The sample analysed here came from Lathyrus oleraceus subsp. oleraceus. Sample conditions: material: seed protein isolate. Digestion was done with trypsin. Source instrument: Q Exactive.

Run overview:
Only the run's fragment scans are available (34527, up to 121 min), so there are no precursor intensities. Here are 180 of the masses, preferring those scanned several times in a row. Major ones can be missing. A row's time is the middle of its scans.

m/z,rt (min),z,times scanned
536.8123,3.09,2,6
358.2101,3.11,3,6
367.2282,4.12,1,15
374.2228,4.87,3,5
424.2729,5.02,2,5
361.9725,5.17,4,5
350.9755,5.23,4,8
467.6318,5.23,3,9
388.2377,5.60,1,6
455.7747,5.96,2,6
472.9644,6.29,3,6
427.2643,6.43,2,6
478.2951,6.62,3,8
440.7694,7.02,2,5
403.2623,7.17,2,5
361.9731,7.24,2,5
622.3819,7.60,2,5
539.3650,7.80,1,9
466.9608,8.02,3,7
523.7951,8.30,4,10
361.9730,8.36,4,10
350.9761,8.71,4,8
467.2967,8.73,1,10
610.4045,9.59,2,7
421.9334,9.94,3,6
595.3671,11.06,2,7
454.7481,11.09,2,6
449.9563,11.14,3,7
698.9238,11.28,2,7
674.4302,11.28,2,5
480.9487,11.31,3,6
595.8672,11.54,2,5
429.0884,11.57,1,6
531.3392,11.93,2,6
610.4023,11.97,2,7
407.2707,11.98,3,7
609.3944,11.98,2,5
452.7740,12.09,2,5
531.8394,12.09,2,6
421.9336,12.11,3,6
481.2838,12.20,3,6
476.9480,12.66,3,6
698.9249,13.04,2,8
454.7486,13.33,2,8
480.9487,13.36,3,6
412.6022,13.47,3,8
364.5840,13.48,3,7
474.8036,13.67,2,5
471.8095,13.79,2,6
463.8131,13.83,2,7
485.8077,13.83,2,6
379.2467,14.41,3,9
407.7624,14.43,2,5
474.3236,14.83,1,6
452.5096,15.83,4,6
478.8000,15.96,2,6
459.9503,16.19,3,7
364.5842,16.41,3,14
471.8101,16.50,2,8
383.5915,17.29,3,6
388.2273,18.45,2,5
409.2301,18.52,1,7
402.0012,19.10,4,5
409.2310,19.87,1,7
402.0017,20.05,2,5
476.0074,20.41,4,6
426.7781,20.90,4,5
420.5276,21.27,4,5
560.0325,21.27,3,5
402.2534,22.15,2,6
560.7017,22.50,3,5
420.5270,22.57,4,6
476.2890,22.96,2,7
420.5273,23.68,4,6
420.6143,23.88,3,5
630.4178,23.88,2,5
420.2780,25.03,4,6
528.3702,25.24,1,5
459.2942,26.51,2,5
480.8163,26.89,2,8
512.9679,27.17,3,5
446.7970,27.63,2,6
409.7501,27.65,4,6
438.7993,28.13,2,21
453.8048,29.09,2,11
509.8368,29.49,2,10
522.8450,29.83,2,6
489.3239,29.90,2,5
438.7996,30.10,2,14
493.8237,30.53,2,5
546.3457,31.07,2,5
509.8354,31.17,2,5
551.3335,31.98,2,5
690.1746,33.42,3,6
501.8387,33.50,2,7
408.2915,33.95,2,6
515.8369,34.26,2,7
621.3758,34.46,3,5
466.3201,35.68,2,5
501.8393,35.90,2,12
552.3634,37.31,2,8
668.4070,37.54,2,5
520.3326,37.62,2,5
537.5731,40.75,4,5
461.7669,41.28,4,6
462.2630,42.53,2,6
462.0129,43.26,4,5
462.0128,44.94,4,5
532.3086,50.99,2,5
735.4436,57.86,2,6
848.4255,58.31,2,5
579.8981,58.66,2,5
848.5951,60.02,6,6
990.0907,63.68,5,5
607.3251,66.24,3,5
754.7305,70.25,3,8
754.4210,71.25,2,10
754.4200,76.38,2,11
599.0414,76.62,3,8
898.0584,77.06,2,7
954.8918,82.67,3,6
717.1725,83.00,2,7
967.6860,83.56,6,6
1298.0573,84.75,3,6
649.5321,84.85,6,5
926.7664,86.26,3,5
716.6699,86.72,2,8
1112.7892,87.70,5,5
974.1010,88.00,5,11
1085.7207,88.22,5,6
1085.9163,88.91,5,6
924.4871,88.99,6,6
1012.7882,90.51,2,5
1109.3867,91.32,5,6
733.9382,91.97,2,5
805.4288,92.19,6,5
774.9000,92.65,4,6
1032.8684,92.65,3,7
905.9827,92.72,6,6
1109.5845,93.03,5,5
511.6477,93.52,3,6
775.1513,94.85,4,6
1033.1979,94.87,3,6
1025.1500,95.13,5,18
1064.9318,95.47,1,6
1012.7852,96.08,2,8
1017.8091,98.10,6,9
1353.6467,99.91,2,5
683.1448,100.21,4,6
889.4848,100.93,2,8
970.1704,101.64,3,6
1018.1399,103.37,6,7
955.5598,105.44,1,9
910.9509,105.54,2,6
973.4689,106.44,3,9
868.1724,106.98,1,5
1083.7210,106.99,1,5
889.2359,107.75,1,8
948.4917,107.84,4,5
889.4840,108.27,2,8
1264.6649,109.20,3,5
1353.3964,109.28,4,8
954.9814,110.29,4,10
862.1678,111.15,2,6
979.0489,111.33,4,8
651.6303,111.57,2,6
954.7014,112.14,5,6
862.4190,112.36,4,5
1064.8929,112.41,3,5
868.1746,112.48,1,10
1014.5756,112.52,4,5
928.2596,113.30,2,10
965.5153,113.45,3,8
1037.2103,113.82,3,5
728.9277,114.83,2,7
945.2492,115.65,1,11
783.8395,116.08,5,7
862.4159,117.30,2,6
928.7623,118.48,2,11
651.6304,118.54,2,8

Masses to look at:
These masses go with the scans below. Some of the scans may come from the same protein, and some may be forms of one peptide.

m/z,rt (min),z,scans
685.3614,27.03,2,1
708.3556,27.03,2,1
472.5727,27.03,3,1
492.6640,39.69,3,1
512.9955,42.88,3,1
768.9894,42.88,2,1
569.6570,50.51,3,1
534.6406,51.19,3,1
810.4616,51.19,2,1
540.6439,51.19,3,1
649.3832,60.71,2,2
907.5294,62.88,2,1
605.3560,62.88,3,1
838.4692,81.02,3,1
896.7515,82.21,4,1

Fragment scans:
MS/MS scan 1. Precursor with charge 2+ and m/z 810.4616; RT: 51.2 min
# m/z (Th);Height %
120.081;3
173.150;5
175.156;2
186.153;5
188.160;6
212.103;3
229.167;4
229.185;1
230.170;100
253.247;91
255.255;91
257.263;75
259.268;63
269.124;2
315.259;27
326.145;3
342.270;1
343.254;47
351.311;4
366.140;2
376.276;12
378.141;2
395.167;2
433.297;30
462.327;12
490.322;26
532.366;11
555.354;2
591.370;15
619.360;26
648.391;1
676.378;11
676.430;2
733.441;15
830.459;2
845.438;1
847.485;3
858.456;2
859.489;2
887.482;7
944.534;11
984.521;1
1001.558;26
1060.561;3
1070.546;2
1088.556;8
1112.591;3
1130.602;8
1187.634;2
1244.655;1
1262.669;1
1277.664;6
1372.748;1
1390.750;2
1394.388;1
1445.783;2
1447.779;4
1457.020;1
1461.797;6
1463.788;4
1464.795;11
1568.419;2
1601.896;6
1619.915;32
Leading candidate: (+229.16)-LFEGPNGGSVGK(+229.16) (confidence 99%)
From: ABA-responsive protein ABR18 (Q06930)
What each peak is: 120.08 [Imm-F] | 230.17 [cleaved tag] | 269.12 [internal-GPN] | 315.26 [a1+] | 326.15 [internal-GPNG] | 343.25 [b1+] | 376.28 [y1+] | 433.30 [y2+] | 462.33 [a2+] | 490.32 [b2+] | 532.37 [y3+] | 591.37 [a3+] | 619.36 [b3+] | 733.44 [y6+] | 830.46 [y7-NH3+] | 847.49 [y7+] | 859.49 [a6+] | 887.48 [b6+] | 944.53 [y8+] | 1001.56 [y9+] | 1060.56 [a9+] | 1070.55 [b9-H2O+] | 1088.56 [b9+] | 1112.59 [y10-H2O+] | 1130.60 [y10+] | 1187.63 [b10+] | 1244.66 [b11+] | 1277.66 [y11+] | 1619.92 [precursor+]

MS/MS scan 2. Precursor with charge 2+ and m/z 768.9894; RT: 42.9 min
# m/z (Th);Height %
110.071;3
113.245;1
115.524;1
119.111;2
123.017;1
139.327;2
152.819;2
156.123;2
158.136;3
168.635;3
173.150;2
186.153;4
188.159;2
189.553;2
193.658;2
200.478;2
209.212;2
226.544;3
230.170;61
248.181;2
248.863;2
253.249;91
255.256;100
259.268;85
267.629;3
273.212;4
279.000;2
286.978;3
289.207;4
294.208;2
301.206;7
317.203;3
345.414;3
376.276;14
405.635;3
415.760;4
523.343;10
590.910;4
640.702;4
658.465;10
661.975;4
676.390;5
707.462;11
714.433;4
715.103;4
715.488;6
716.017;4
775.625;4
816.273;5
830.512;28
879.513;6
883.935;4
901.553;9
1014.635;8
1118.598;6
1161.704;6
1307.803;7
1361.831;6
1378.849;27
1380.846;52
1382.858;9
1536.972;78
Leading candidate: (+229.16)-AK(+229.16)GDALFK(+229.16) (confidence 99%)
From: ABA-responsive protein ABR18 (Q06930)
What each peak is: 230.17 [cleaved tag] | 273.21 [a1+] | 301.21 [b1+] | 376.28 [y1+] | 415.76 [b4++] | 523.34 [y2+] | 658.47 [b2+] | 707.46 [y4+] | 715.49 [b3+] | 830.51 [b4+] | 879.51 [y6+] | 901.55 [b5+] | 1014.64 [b6+] | 1161.70 [b7+] | 1536.97 [precursor+]

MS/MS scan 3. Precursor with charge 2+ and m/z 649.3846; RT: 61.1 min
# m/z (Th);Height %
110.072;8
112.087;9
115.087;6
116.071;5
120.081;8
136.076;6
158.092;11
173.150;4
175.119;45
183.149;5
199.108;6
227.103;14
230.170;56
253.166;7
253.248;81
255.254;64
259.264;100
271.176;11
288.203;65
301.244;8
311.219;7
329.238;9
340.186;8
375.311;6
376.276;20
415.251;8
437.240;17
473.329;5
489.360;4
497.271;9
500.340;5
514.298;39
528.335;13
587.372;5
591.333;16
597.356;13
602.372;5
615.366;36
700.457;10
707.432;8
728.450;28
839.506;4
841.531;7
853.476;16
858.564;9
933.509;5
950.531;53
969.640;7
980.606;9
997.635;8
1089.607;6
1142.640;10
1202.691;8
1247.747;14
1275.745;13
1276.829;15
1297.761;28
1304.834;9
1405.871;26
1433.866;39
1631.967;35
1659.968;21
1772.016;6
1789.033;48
Leading candidate: (+229.16)-VFDMSIK(+229.16) (confidence 90%)
From: ATP synthase subunit O, mitochondrial (KIW84_055786, A0A9D5AKD5)
What each peak is: 120.08 [Imm-F] | 230.17 [cleaved tag] | 301.24 [a1+] | 329.24 [b1+] | 376.28 [y1+] | 489.36 [y2+] | 591.33 [b3+] | 707.43 [y4+] | 1297.76 [precursor+]

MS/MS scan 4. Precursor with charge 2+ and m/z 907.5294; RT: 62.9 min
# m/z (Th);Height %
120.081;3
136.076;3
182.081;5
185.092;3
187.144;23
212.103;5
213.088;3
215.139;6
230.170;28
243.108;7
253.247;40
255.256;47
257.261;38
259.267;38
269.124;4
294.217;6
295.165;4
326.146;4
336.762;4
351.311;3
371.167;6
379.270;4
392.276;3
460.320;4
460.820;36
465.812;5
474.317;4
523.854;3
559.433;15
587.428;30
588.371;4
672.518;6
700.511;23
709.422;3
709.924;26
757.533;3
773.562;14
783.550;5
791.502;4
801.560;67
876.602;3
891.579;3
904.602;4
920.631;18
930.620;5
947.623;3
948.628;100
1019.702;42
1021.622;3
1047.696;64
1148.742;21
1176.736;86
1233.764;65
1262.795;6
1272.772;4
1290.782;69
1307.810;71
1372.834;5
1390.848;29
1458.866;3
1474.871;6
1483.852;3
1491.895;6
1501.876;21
Leading candidate: (+229.16)-K(+229.16)LTFVEGGQTLY (confidence 99%)
From: ABA-responsive protein ABR18 (Q06930)
What each peak is: 120.08 [Imm-F] | 136.08 [Imm-Y] | 182.08 [y1+] | 187.14 [internal-LT-CO] | 215.14 [internal-LT] | 230.17 [cleaved tag] | 243.11 [internal-GGQ] | 295.17 [y2+] | 559.43 [a1+] | 587.43 [b1+] | 672.52 [a2+] | 700.51 [b2+] | 709.92 [b9++] | 773.56 [a3+] | 783.55 [b3-H2O+] | 801.56 [b3+] | 920.63 [a4+] | 930.62 [b4-H2O+] | 948.63 [b4+] | 1019.70 [a5+] | 1047.70 [b5+] | 1148.74 [a6+] | 1176.74 [b6+] | 1233.76 [b7+] | 1262.80 [a8+] | 1272.77 [b8-H2O+] | 1290.78 [b8+] | 1501.88 [b10-H2O+]

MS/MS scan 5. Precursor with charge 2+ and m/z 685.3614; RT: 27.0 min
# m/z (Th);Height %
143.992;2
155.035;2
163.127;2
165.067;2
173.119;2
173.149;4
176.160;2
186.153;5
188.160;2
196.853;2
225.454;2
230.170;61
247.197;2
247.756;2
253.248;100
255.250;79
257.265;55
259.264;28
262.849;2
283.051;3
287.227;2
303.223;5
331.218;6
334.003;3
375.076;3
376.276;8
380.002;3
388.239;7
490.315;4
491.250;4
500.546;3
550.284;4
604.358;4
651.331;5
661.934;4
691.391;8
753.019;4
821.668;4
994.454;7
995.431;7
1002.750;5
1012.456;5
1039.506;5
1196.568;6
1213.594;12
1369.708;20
Leading candidate: [+229.1629]-TGCSTSNNK[+229.1629] (confidence 90%)
From: Thaumatin-like protein (KIW84_075949, A0A9D4VWB7)
What each peak is: 230.17 [cleaved tag] | 303.22 [a1+] | 331.22 [b1+] | 376.28 [y1+] | 388.24 [b2+] | 490.32 [y2+] | 491.25 [b3+] | 604.36 [y3+] | 691.39 [y4+] | 994.45 [b8+] | 1039.51 [y8+] | 1369.71 [precursor+]

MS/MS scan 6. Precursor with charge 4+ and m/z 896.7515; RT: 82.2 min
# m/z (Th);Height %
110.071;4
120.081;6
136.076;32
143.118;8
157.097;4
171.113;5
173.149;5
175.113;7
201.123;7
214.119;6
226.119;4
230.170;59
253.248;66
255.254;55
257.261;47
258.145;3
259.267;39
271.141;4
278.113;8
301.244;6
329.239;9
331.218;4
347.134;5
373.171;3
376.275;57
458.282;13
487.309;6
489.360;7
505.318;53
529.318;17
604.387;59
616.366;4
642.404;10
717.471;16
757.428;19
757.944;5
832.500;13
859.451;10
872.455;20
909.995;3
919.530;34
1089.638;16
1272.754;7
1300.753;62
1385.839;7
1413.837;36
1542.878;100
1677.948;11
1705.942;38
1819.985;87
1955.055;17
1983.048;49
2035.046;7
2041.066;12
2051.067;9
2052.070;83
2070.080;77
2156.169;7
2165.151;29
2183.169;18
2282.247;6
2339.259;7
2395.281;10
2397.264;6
Leading candidate: (+229.16)-VEAIDDAK(+229.16)LEYNYSIVGGVGISDIVEK(+229.16) (confidence 99%)
From: a variant or close relative of ABA-responsive protein ABR18 (Q06930)
What each peak is: 136.08 [Imm-Y] | 143.12 [internal-GI-CO] | 157.10 [internal-VG] | 171.11 [internal-GI] | 201.12 [internal-SI] | 214.12 [internal-VGG] | 230.17 [cleaved tag] | 258.15 [internal-GIS] | 271.14 [internal-GGVG] | 278.11 [internal-YN] | 301.24 [a1+] | 329.24 [b1+] | 373.17 [internal-GISD] | 376.28 [y1+] | 458.28 [b2+] | 487.31 [y2-H2O+] | 505.32 [y2+] | 529.32 [b3+] | 604.39 [y3+] | 642.40 [b4+] | 717.47 [y4+] | 757.43 [b5+] | 832.50 [y5+] | 872.46 [b6+] | 919.53 [y6+] | 1089.64 [y8+] | 1272.75 [a8+] | 1300.75 [b8+] | 1385.84 [a9+] | 1413.84 [b9+] | 1542.88 [b10+] | 1677.95 [a11+] | 1705.94 [b11+] | 1819.99 [b12+] | 1955.06 [a13+] | 1983.05 [b13+] | 2052.07 [b14-H2O+] | 2070.08 [b14+] | 2165.15 [b15-H2O+] | 2183.17 [b15+] | 2282.25 [b16+] | 2339.26 [b17+]

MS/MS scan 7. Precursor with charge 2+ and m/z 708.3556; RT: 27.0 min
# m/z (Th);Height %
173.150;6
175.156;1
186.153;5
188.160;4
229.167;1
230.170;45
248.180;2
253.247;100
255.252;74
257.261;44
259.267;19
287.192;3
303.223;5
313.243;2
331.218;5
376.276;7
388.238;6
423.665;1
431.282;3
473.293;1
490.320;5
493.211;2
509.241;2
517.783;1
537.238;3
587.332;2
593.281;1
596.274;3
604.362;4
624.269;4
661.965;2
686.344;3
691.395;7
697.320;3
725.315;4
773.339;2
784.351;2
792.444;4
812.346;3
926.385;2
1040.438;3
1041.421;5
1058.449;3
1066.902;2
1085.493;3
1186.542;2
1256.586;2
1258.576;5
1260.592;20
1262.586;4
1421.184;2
Relative to scan 5, this peptide measures about 45.99 Da heavier. Shared peaks include scan 5's b1+, b2+, y1+, y2+, y3+ and y4+. Shifted by that mass: that scan's b3+ to 537.24, b8+ to 1040.44, y8+ to 1085.49.
Leading candidate: [+229.1629]-TGC[+45.9877]STSNNK[+229.1629] (confidence 90%)
From: Thaumatin-like protein (KIW84_075949, A0A9D4VWB7)
What each peak is: 230.17 [cleaved tag] | 303.22 [a1+] | 331.22 [b1+] | 376.28 [y1+] | 388.24 [b2+] | 473.29 [y2-NH3+] | 490.32 [y2+] | 509.24 [a3+] | 537.24 [b3+] | 587.33 [y3-NH3+] | 596.27 [a4+] | 604.36 [y3+] | 624.27 [b4+] | 691.40 [y4+] | 697.32 [a5+] | 725.32 [b5+] | 784.35 [a6+] | 792.44 [y5+] | 812.35 [b6+] | 926.39 [b7+] | 1040.44 [b8+] | 1085.49 [y8+]

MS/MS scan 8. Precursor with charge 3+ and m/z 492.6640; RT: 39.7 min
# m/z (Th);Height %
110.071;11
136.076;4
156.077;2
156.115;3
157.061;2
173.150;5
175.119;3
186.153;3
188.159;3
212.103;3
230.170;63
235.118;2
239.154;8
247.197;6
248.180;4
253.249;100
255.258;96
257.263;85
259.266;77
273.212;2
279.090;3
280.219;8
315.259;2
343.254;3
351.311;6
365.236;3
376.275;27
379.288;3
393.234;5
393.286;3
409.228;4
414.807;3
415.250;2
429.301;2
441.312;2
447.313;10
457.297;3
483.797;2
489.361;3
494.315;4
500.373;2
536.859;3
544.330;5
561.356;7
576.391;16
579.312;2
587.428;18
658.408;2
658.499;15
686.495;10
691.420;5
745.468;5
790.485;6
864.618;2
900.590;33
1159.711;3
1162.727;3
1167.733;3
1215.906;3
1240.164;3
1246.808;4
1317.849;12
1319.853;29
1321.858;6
Leading candidate: (+229.16)-K(+229.16)VVDSIK(+229.16) (confidence 99%)
From: ABA-responsive protein ABR18 (Q06930)
What each peak is: 230.17 [cleaved tag] | 376.28 [y1+] | 393.29 [b3++] | 489.36 [y2+] | 494.32 [b5++] | 576.39 [y3+] | 587.43 [b1+] | 658.50 [a2+] | 686.50 [b2+] | 691.42 [y4+] | 790.49 [y5+] | 900.59 [b4+]

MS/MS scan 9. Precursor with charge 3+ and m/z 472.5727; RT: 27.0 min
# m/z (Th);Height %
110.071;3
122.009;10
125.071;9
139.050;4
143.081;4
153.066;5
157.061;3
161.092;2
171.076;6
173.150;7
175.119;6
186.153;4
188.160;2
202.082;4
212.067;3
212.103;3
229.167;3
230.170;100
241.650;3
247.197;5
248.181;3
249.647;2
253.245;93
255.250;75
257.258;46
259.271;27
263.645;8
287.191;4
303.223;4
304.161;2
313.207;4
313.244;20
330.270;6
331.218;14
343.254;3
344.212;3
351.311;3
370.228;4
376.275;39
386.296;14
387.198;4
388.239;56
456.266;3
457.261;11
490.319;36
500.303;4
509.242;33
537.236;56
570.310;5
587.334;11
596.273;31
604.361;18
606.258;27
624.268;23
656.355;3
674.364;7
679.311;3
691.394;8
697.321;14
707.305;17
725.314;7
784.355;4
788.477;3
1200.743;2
Same neutral mass as scan 7, in a different charge state and at about the same time. Recurring here: scan 7's b2+, b3+, b4+, b5+, y1+, y2+, y3+ and y4+.
Leading candidate: [+229.1629]-TGC[+45.9877]STSNNK[+229.1629] (confidence 90%)
From: Thaumatin-like protein (KIW84_075949, A0A9D4VWB7)
What each peak is: 230.17 [cleaved tag] | 303.22 [a1+] | 331.22 [b1+] | 370.23 [b2-H2O+] | 376.28 [y1+] | 388.24 [b2+] | 490.32 [y2+] | 509.24 [a3+] | 537.24 [b3+] | 587.33 [y3-NH3+] | 596.27 [a4+] | 604.36 [y3+] | 606.26 [b4-H2O+] | 624.27 [b4+] | 674.36 [y4-NH3+] | 691.39 [y4+] | 697.32 [a5+] | 707.31 [b5-H2O+] | 725.31 [b5+]

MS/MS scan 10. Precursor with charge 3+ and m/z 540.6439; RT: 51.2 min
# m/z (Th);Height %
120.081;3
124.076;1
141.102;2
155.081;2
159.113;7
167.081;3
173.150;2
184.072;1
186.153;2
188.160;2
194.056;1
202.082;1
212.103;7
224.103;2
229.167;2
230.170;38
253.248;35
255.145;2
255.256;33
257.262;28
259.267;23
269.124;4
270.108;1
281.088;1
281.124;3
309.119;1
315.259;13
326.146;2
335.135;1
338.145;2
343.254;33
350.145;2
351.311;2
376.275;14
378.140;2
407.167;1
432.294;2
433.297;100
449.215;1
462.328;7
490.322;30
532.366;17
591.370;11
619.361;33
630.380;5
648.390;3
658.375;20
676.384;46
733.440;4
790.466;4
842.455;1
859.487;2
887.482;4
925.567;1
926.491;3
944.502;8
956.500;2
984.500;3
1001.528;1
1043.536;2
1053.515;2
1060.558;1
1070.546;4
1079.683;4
Same neutral mass as scan 1, at another charge and at about the same time. Recurring here: scan 1's b1+, b2+, b3+, b6+, y1+, y2+, y3+ and y6+.
Leading candidate: (+229.16)-LFEGPNGGSVGK(+229.16) (confidence 99%)
From: ABA-responsive protein ABR18 (Q06930)
What each peak is: 120.08 [Imm-F] | 155.08 [internal-GP] | 184.07 [internal-GGS-H2O] | 202.08 [internal-GGS] | 212.10 [internal-PN] | 230.17 [cleaved tag] | 269.12 [internal-GPN] | 315.26 [a1+] | 326.15 [internal-GPNG] | 343.25 [b1+] | 376.28 [y1+] | 433.30 [y2+] | 462.33 [a2+] | 490.32 [b2+] | 532.37 [y3+] | 591.37 [a3+] | 619.36 [b3+] | 648.39 [a4+] | 658.38 [b4-H2O+] | 676.38 [b4+] | 733.44 [y6+] | 859.49 [a6+] | 887.48 [b6+] | 926.49 [b7-H2O+] | 944.50 [b7+] | 984.50 [b8-NH3+] | 1001.53 [b8+] | 1070.55 [b9-H2O+]

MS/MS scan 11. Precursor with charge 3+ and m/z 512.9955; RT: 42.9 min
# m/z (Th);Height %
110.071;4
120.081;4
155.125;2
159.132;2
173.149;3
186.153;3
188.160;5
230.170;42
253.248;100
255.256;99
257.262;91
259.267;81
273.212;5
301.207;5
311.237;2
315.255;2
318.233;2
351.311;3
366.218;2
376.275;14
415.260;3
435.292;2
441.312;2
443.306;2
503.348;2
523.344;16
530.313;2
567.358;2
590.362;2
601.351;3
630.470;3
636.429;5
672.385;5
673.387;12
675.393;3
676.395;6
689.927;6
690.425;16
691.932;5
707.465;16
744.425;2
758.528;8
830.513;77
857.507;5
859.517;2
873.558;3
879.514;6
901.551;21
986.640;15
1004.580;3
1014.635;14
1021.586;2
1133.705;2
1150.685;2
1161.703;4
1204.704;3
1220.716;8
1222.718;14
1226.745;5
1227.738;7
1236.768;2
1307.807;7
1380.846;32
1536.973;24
Same neutral mass as scan 2, in a different charge state and at about the same time. Shared peaks include scan 2's b4+, b5+, b6+, b7+, y1+, y2+, y4+ and y6+.
Leading candidate: (+229.16)-AK(+229.16)GDALFK(+229.16) (confidence 99%)
From: ABA-responsive protein ABR18 (Q06930)
What each peak is: 120.08 [Imm-F] | 230.17 [cleaved tag] | 273.21 [a1+] | 301.21 [b1+] | 376.28 [y1+] | 523.34 [y2+] | 530.31 [internal-K(+229.16)GD] | 601.35 [internal-K(+229.16)GDA] | 630.47 [a2+] | 636.43 [y3+] | 707.47 [y4+] | 830.51 [b4+] | 873.56 [a5+] | 879.51 [y6+] | 901.55 [b5+] | 986.64 [a6+] | 1014.64 [b6+] | 1133.71 [a7+] | 1161.70 [b7+] | 1236.77 [y7+] | 1536.97 [precursor+]

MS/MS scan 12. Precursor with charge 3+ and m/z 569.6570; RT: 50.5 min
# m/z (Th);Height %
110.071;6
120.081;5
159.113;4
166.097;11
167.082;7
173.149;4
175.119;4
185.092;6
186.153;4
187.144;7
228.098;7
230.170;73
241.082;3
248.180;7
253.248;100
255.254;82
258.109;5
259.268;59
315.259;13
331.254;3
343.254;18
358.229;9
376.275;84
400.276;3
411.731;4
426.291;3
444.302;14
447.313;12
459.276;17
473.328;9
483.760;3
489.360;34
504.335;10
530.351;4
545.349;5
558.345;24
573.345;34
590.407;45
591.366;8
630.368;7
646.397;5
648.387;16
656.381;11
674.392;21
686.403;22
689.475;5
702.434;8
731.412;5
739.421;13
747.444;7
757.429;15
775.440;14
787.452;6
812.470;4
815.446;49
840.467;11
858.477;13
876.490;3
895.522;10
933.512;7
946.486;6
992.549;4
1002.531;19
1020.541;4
Leading candidate: (+229.16)-QTVQEMLGSGAK(+229.16) (confidence 99%)
From: ATP synthase subunit O, mitochondrial (KIW84_055786, A0A9D5AKD5)
What each peak is: 230.17 [cleaved tag] | 358.23 [b1+] | 376.28 [y1+] | 447.31 [y2+] | 459.28 [b2+] | 504.34 [y3+] | 530.35 [a3+] | 558.35 [b3+] | 591.37 [y4+] | 648.39 [y5+] | 686.40 [b4+] | 787.45 [a5+] | 815.45 [b5+] | 946.49 [b6+]
Further peaks fit a co-eluting peptide: (+229.16)-ITETTTGSVTLK(+229.16), 3+, precursor 570.34. Ions: 444.30 [b2+] | 489.36 [y2+] | 573.35 [b3+] | 590.41 [y3+] | 674.39 [b4+] | 689.48 [y4+] | 775.44 [b5+] | 876.49 [b6+] | 933.51 [b7+] | 1020.54 [b8+]

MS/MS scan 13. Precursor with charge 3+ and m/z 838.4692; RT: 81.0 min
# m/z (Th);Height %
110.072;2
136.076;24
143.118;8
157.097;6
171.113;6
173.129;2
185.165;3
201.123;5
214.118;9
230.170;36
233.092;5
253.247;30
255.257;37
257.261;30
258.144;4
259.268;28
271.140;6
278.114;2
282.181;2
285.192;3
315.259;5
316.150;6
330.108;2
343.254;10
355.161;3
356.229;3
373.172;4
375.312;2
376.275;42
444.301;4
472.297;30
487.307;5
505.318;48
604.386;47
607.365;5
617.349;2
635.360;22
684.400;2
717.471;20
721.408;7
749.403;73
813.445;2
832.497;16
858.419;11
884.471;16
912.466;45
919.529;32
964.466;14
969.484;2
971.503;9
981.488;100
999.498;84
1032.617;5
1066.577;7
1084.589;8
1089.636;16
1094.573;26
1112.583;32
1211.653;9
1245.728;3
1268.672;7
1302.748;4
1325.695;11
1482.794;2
Relative to scan 6, the neutral mass is about 1070.59 Da lighter. Shared peaks include that scan's y1+, y2+, y3+, y4+, y5+, y6+ and y8+. Shifted by that mass: scan 6's b9+ to 343.25 (b1+ here), b10+ to 472.30 (b2+ here), b11+ to 635.36 (b3+ here), b12+ to 749.40 (b4+ here), b13+ to 912.47 (b5+ here).
Leading candidate: (+229.16)-LEYNYSIVGGVGISDIVEK(+229.16) (confidence 99%)
From: a variant or close relative of ABA-responsive protein ABR18 (Q06930)
What each peak is: 136.08 [Imm-Y] | 143.12 [internal-GI-CO] | 157.10 [internal-VG] | 171.11 [internal-GI] | 173.13 [internal-SI-CO] | 201.12 [internal-SI] | 214.12 [internal-VGG] | 230.17 [cleaved tag] | 258.14 [internal-GIS] | 271.14 [internal-GGVG] | 278.11 [internal-YN] | 315.26 [a1+] | 316.15 [internal-ISD] | 343.25 [b1+] | 373.17 [internal-GISD] | 376.28 [y1+] | 444.30 [a2+] | 472.30 [b2+] | 487.31 [y2-H2O+] | 505.32 [y2+] | 604.39 [y3+] | 607.37 [a3+] | 617.35 [b3-H2O+] | 635.36 [b3+] | 717.47 [y4+] | 721.41 [a4+] | 749.40 [b4+] | 832.50 [y5+] | 884.47 [a5+] | 912.47 [b5+] | 919.53 [y6+] | 971.50 [a6+] | 981.49 [b6-H2O+] | 999.50 [b6+] | 1032.62 [y7+] | 1084.59 [a7+] | 1089.64 [y8+] | 1094.57 [b7-H2O+] | 1112.58 [b7+] | 1211.65 [b8+] | 1245.73 [y10+] | 1268.67 [b9+] | 1302.75 [y11+] | 1325.70 [b10+]

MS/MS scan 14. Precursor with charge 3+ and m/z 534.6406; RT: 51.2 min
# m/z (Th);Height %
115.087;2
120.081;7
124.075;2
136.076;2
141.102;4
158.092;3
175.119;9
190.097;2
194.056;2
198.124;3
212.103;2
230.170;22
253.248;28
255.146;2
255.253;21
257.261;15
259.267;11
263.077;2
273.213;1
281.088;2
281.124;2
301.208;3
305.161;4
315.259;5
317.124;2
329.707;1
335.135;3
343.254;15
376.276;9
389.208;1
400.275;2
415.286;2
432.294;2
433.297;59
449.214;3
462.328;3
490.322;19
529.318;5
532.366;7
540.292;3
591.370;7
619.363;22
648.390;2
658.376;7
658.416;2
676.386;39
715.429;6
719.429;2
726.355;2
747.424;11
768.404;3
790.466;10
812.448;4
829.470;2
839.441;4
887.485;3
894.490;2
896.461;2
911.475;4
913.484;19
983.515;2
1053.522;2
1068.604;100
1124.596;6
Compared with scan 1, this peptide measures about 18.01 Da lighter. Recurring here: scan 1's b1+, b2+, b3+, b6+, y1+, y2+ and y3+. Shifted by that mass: scan 1's y6+ to 715.43, y7+ to 829.47.
Leading candidate: (+229.16)-LFEGPNGGS(-18.01)VGK(+229.16) (confidence 80%)
From: ABA-responsive protein ABR18 (Q06930), if the peptide is right
What each peak is: 120.08 [Imm-F] | 230.17 [cleaved tag] | 315.26 [a1+] | 329.71 [y5++] | 343.25 [b1+] | 376.28 [y1+] | 415.29 [y2-H2O+] | 433.30 [y2+] | 462.33 [a2+] | 490.32 [b2+] | 532.37 [y3+] | 591.37 [a3+] | 619.36 [b3+] | 648.39 [a4+] | 658.38 [b4-H2O+] | 676.39 [b4+] | 715.43 [y6+] | 812.45 [y7-NH3+] | 829.47 [y7+] | 887.49 [b6+] | 983.52 [b8-H2O+] | 1053.52 [b9-NH3+]

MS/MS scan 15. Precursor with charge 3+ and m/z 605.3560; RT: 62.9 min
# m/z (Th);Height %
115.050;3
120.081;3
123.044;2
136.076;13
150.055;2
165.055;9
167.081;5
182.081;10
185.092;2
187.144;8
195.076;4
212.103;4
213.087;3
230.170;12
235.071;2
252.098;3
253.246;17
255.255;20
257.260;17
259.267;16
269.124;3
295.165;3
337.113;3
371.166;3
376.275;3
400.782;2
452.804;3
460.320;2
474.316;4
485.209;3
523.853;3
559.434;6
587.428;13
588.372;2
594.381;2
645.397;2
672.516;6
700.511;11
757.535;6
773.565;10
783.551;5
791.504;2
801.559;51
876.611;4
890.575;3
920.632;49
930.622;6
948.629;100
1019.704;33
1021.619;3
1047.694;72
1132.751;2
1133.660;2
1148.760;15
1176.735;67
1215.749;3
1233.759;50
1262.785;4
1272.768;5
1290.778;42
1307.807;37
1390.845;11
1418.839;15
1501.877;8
Same neutral mass as scan 4, at another charge and at about the same time. Recurring here: scan 4's b3+, b4+, b5+, b6+, b7+, b8+, y1+ and y2+.
Leading candidate: (+229.16)-K(+229.16)LTFVEGGQTLY (confidence 99%)
From: ABA-responsive protein ABR18 (Q06930)
What each peak is: 115.05 [internal-GG] | 120.08 [Imm-F] | 136.08 [Imm-Y] | 182.08 [y1+] | 230.17 [cleaved tag] | 295.17 [y2+] | 559.43 [a1+] | 587.43 [b1+] | 672.52 [a2+] | 700.51 [b2+] | 773.57 [a3+] | 783.55 [b3-H2O+] | 801.56 [b3+] | 920.63 [a4+] | 930.62 [b4-H2O+] | 948.63 [b4+] | 1019.70 [a5+] | 1047.69 [b5+] | 1176.74 [b6+] | 1215.75 [b7-H2O+] | 1233.76 [b7+] | 1262.79 [a8+] | 1272.77 [b8-H2O+] | 1290.78 [b8+] | 1390.85 [a9+] | 1418.84 [b9+] | 1501.88 [b10-H2O+]

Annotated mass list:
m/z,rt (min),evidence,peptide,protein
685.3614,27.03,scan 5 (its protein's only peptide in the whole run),[+229.1629]-TGCSTSNNK[+229.1629],Thaumatin-like protein (A0A9D4VWB7) (rests on one peptide)
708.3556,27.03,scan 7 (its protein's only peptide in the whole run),[+229.1629]-TGC[+45.9877]STSNNK[+229.1629],Thaumatin-like protein (A0A9D4VWB7) (rests on one peptide)
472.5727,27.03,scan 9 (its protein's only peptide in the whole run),[+229.1629]-TGC[+45.9877]STSNNK[+229.1629],Thaumatin-like protein (A0A9D4VWB7) (rests on one peptide)
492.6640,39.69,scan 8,(+229.16)-K(+229.16)VVDSIK(+229.16),ABA-responsive protein ABR18 (Q06930)
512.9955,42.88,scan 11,(+229.16)-AK(+229.16)GDALFK(+229.16),ABA-responsive protein ABR18 (Q06930)
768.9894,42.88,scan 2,(+229.16)-AK(+229.16)GDALFK(+229.16),ABA-responsive protein ABR18 (Q06930)
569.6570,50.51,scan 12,(+229.16)-QTVQEMLGSGAK(+229.16),"ATP synthase subunit O, mitochondrial (A0A9D5AKD5)"
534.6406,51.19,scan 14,(+229.16)-LFEGPNGGS(-18.01)VGK(+229.16) (uncertain),"ABA-responsive protein ABR18 (Q06930), if the peptide is right"
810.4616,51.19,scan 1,(+229.16)-LFEGPNGGSVGK(+229.16),ABA-responsive protein ABR18 (Q06930)
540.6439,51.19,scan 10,(+229.16)-LFEGPNGGSVGK(+229.16),ABA-responsive protein ABR18 (Q06930)
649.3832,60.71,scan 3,(+229.16)-VFDMSIK(+229.16),"ATP synthase subunit O, mitochondrial (A0A9D5AKD5)"
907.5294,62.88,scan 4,(+229.16)-K(+229.16)LTFVEGGQTLY,ABA-responsive protein ABR18 (Q06930)
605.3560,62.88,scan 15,(+229.16)-K(+229.16)LTFVEGGQTLY,ABA-responsive protein ABR18 (Q06930)
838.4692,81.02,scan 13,(+229.16)-LEYNYSIVGGVGISDIVEK(+229.16),a variant or close relative of ABA-responsive protein ABR18 (Q06930)
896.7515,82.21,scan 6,(+229.16)-VEAIDDAK(+229.16)LEYNYSIVGGVGISDIVEK(+229.16),a variant or close relative of ABA-responsive protein ABR18 (Q06930)

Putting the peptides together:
- Scans 1, 2, 4, 6, 8, 10, 11, 13 and 15: 6 peptides of ABA-responsive protein ABR18 (Q06930) or of its close relatives. Scan 14 may belong here too.
- Scans 3 and 12: 2 peptides of ATP synthase subunit O, mitochondrial (KIW84_055786, A0A9D5AKD5). These scans cover residues 186-197 and 220-226 of its 244 residues.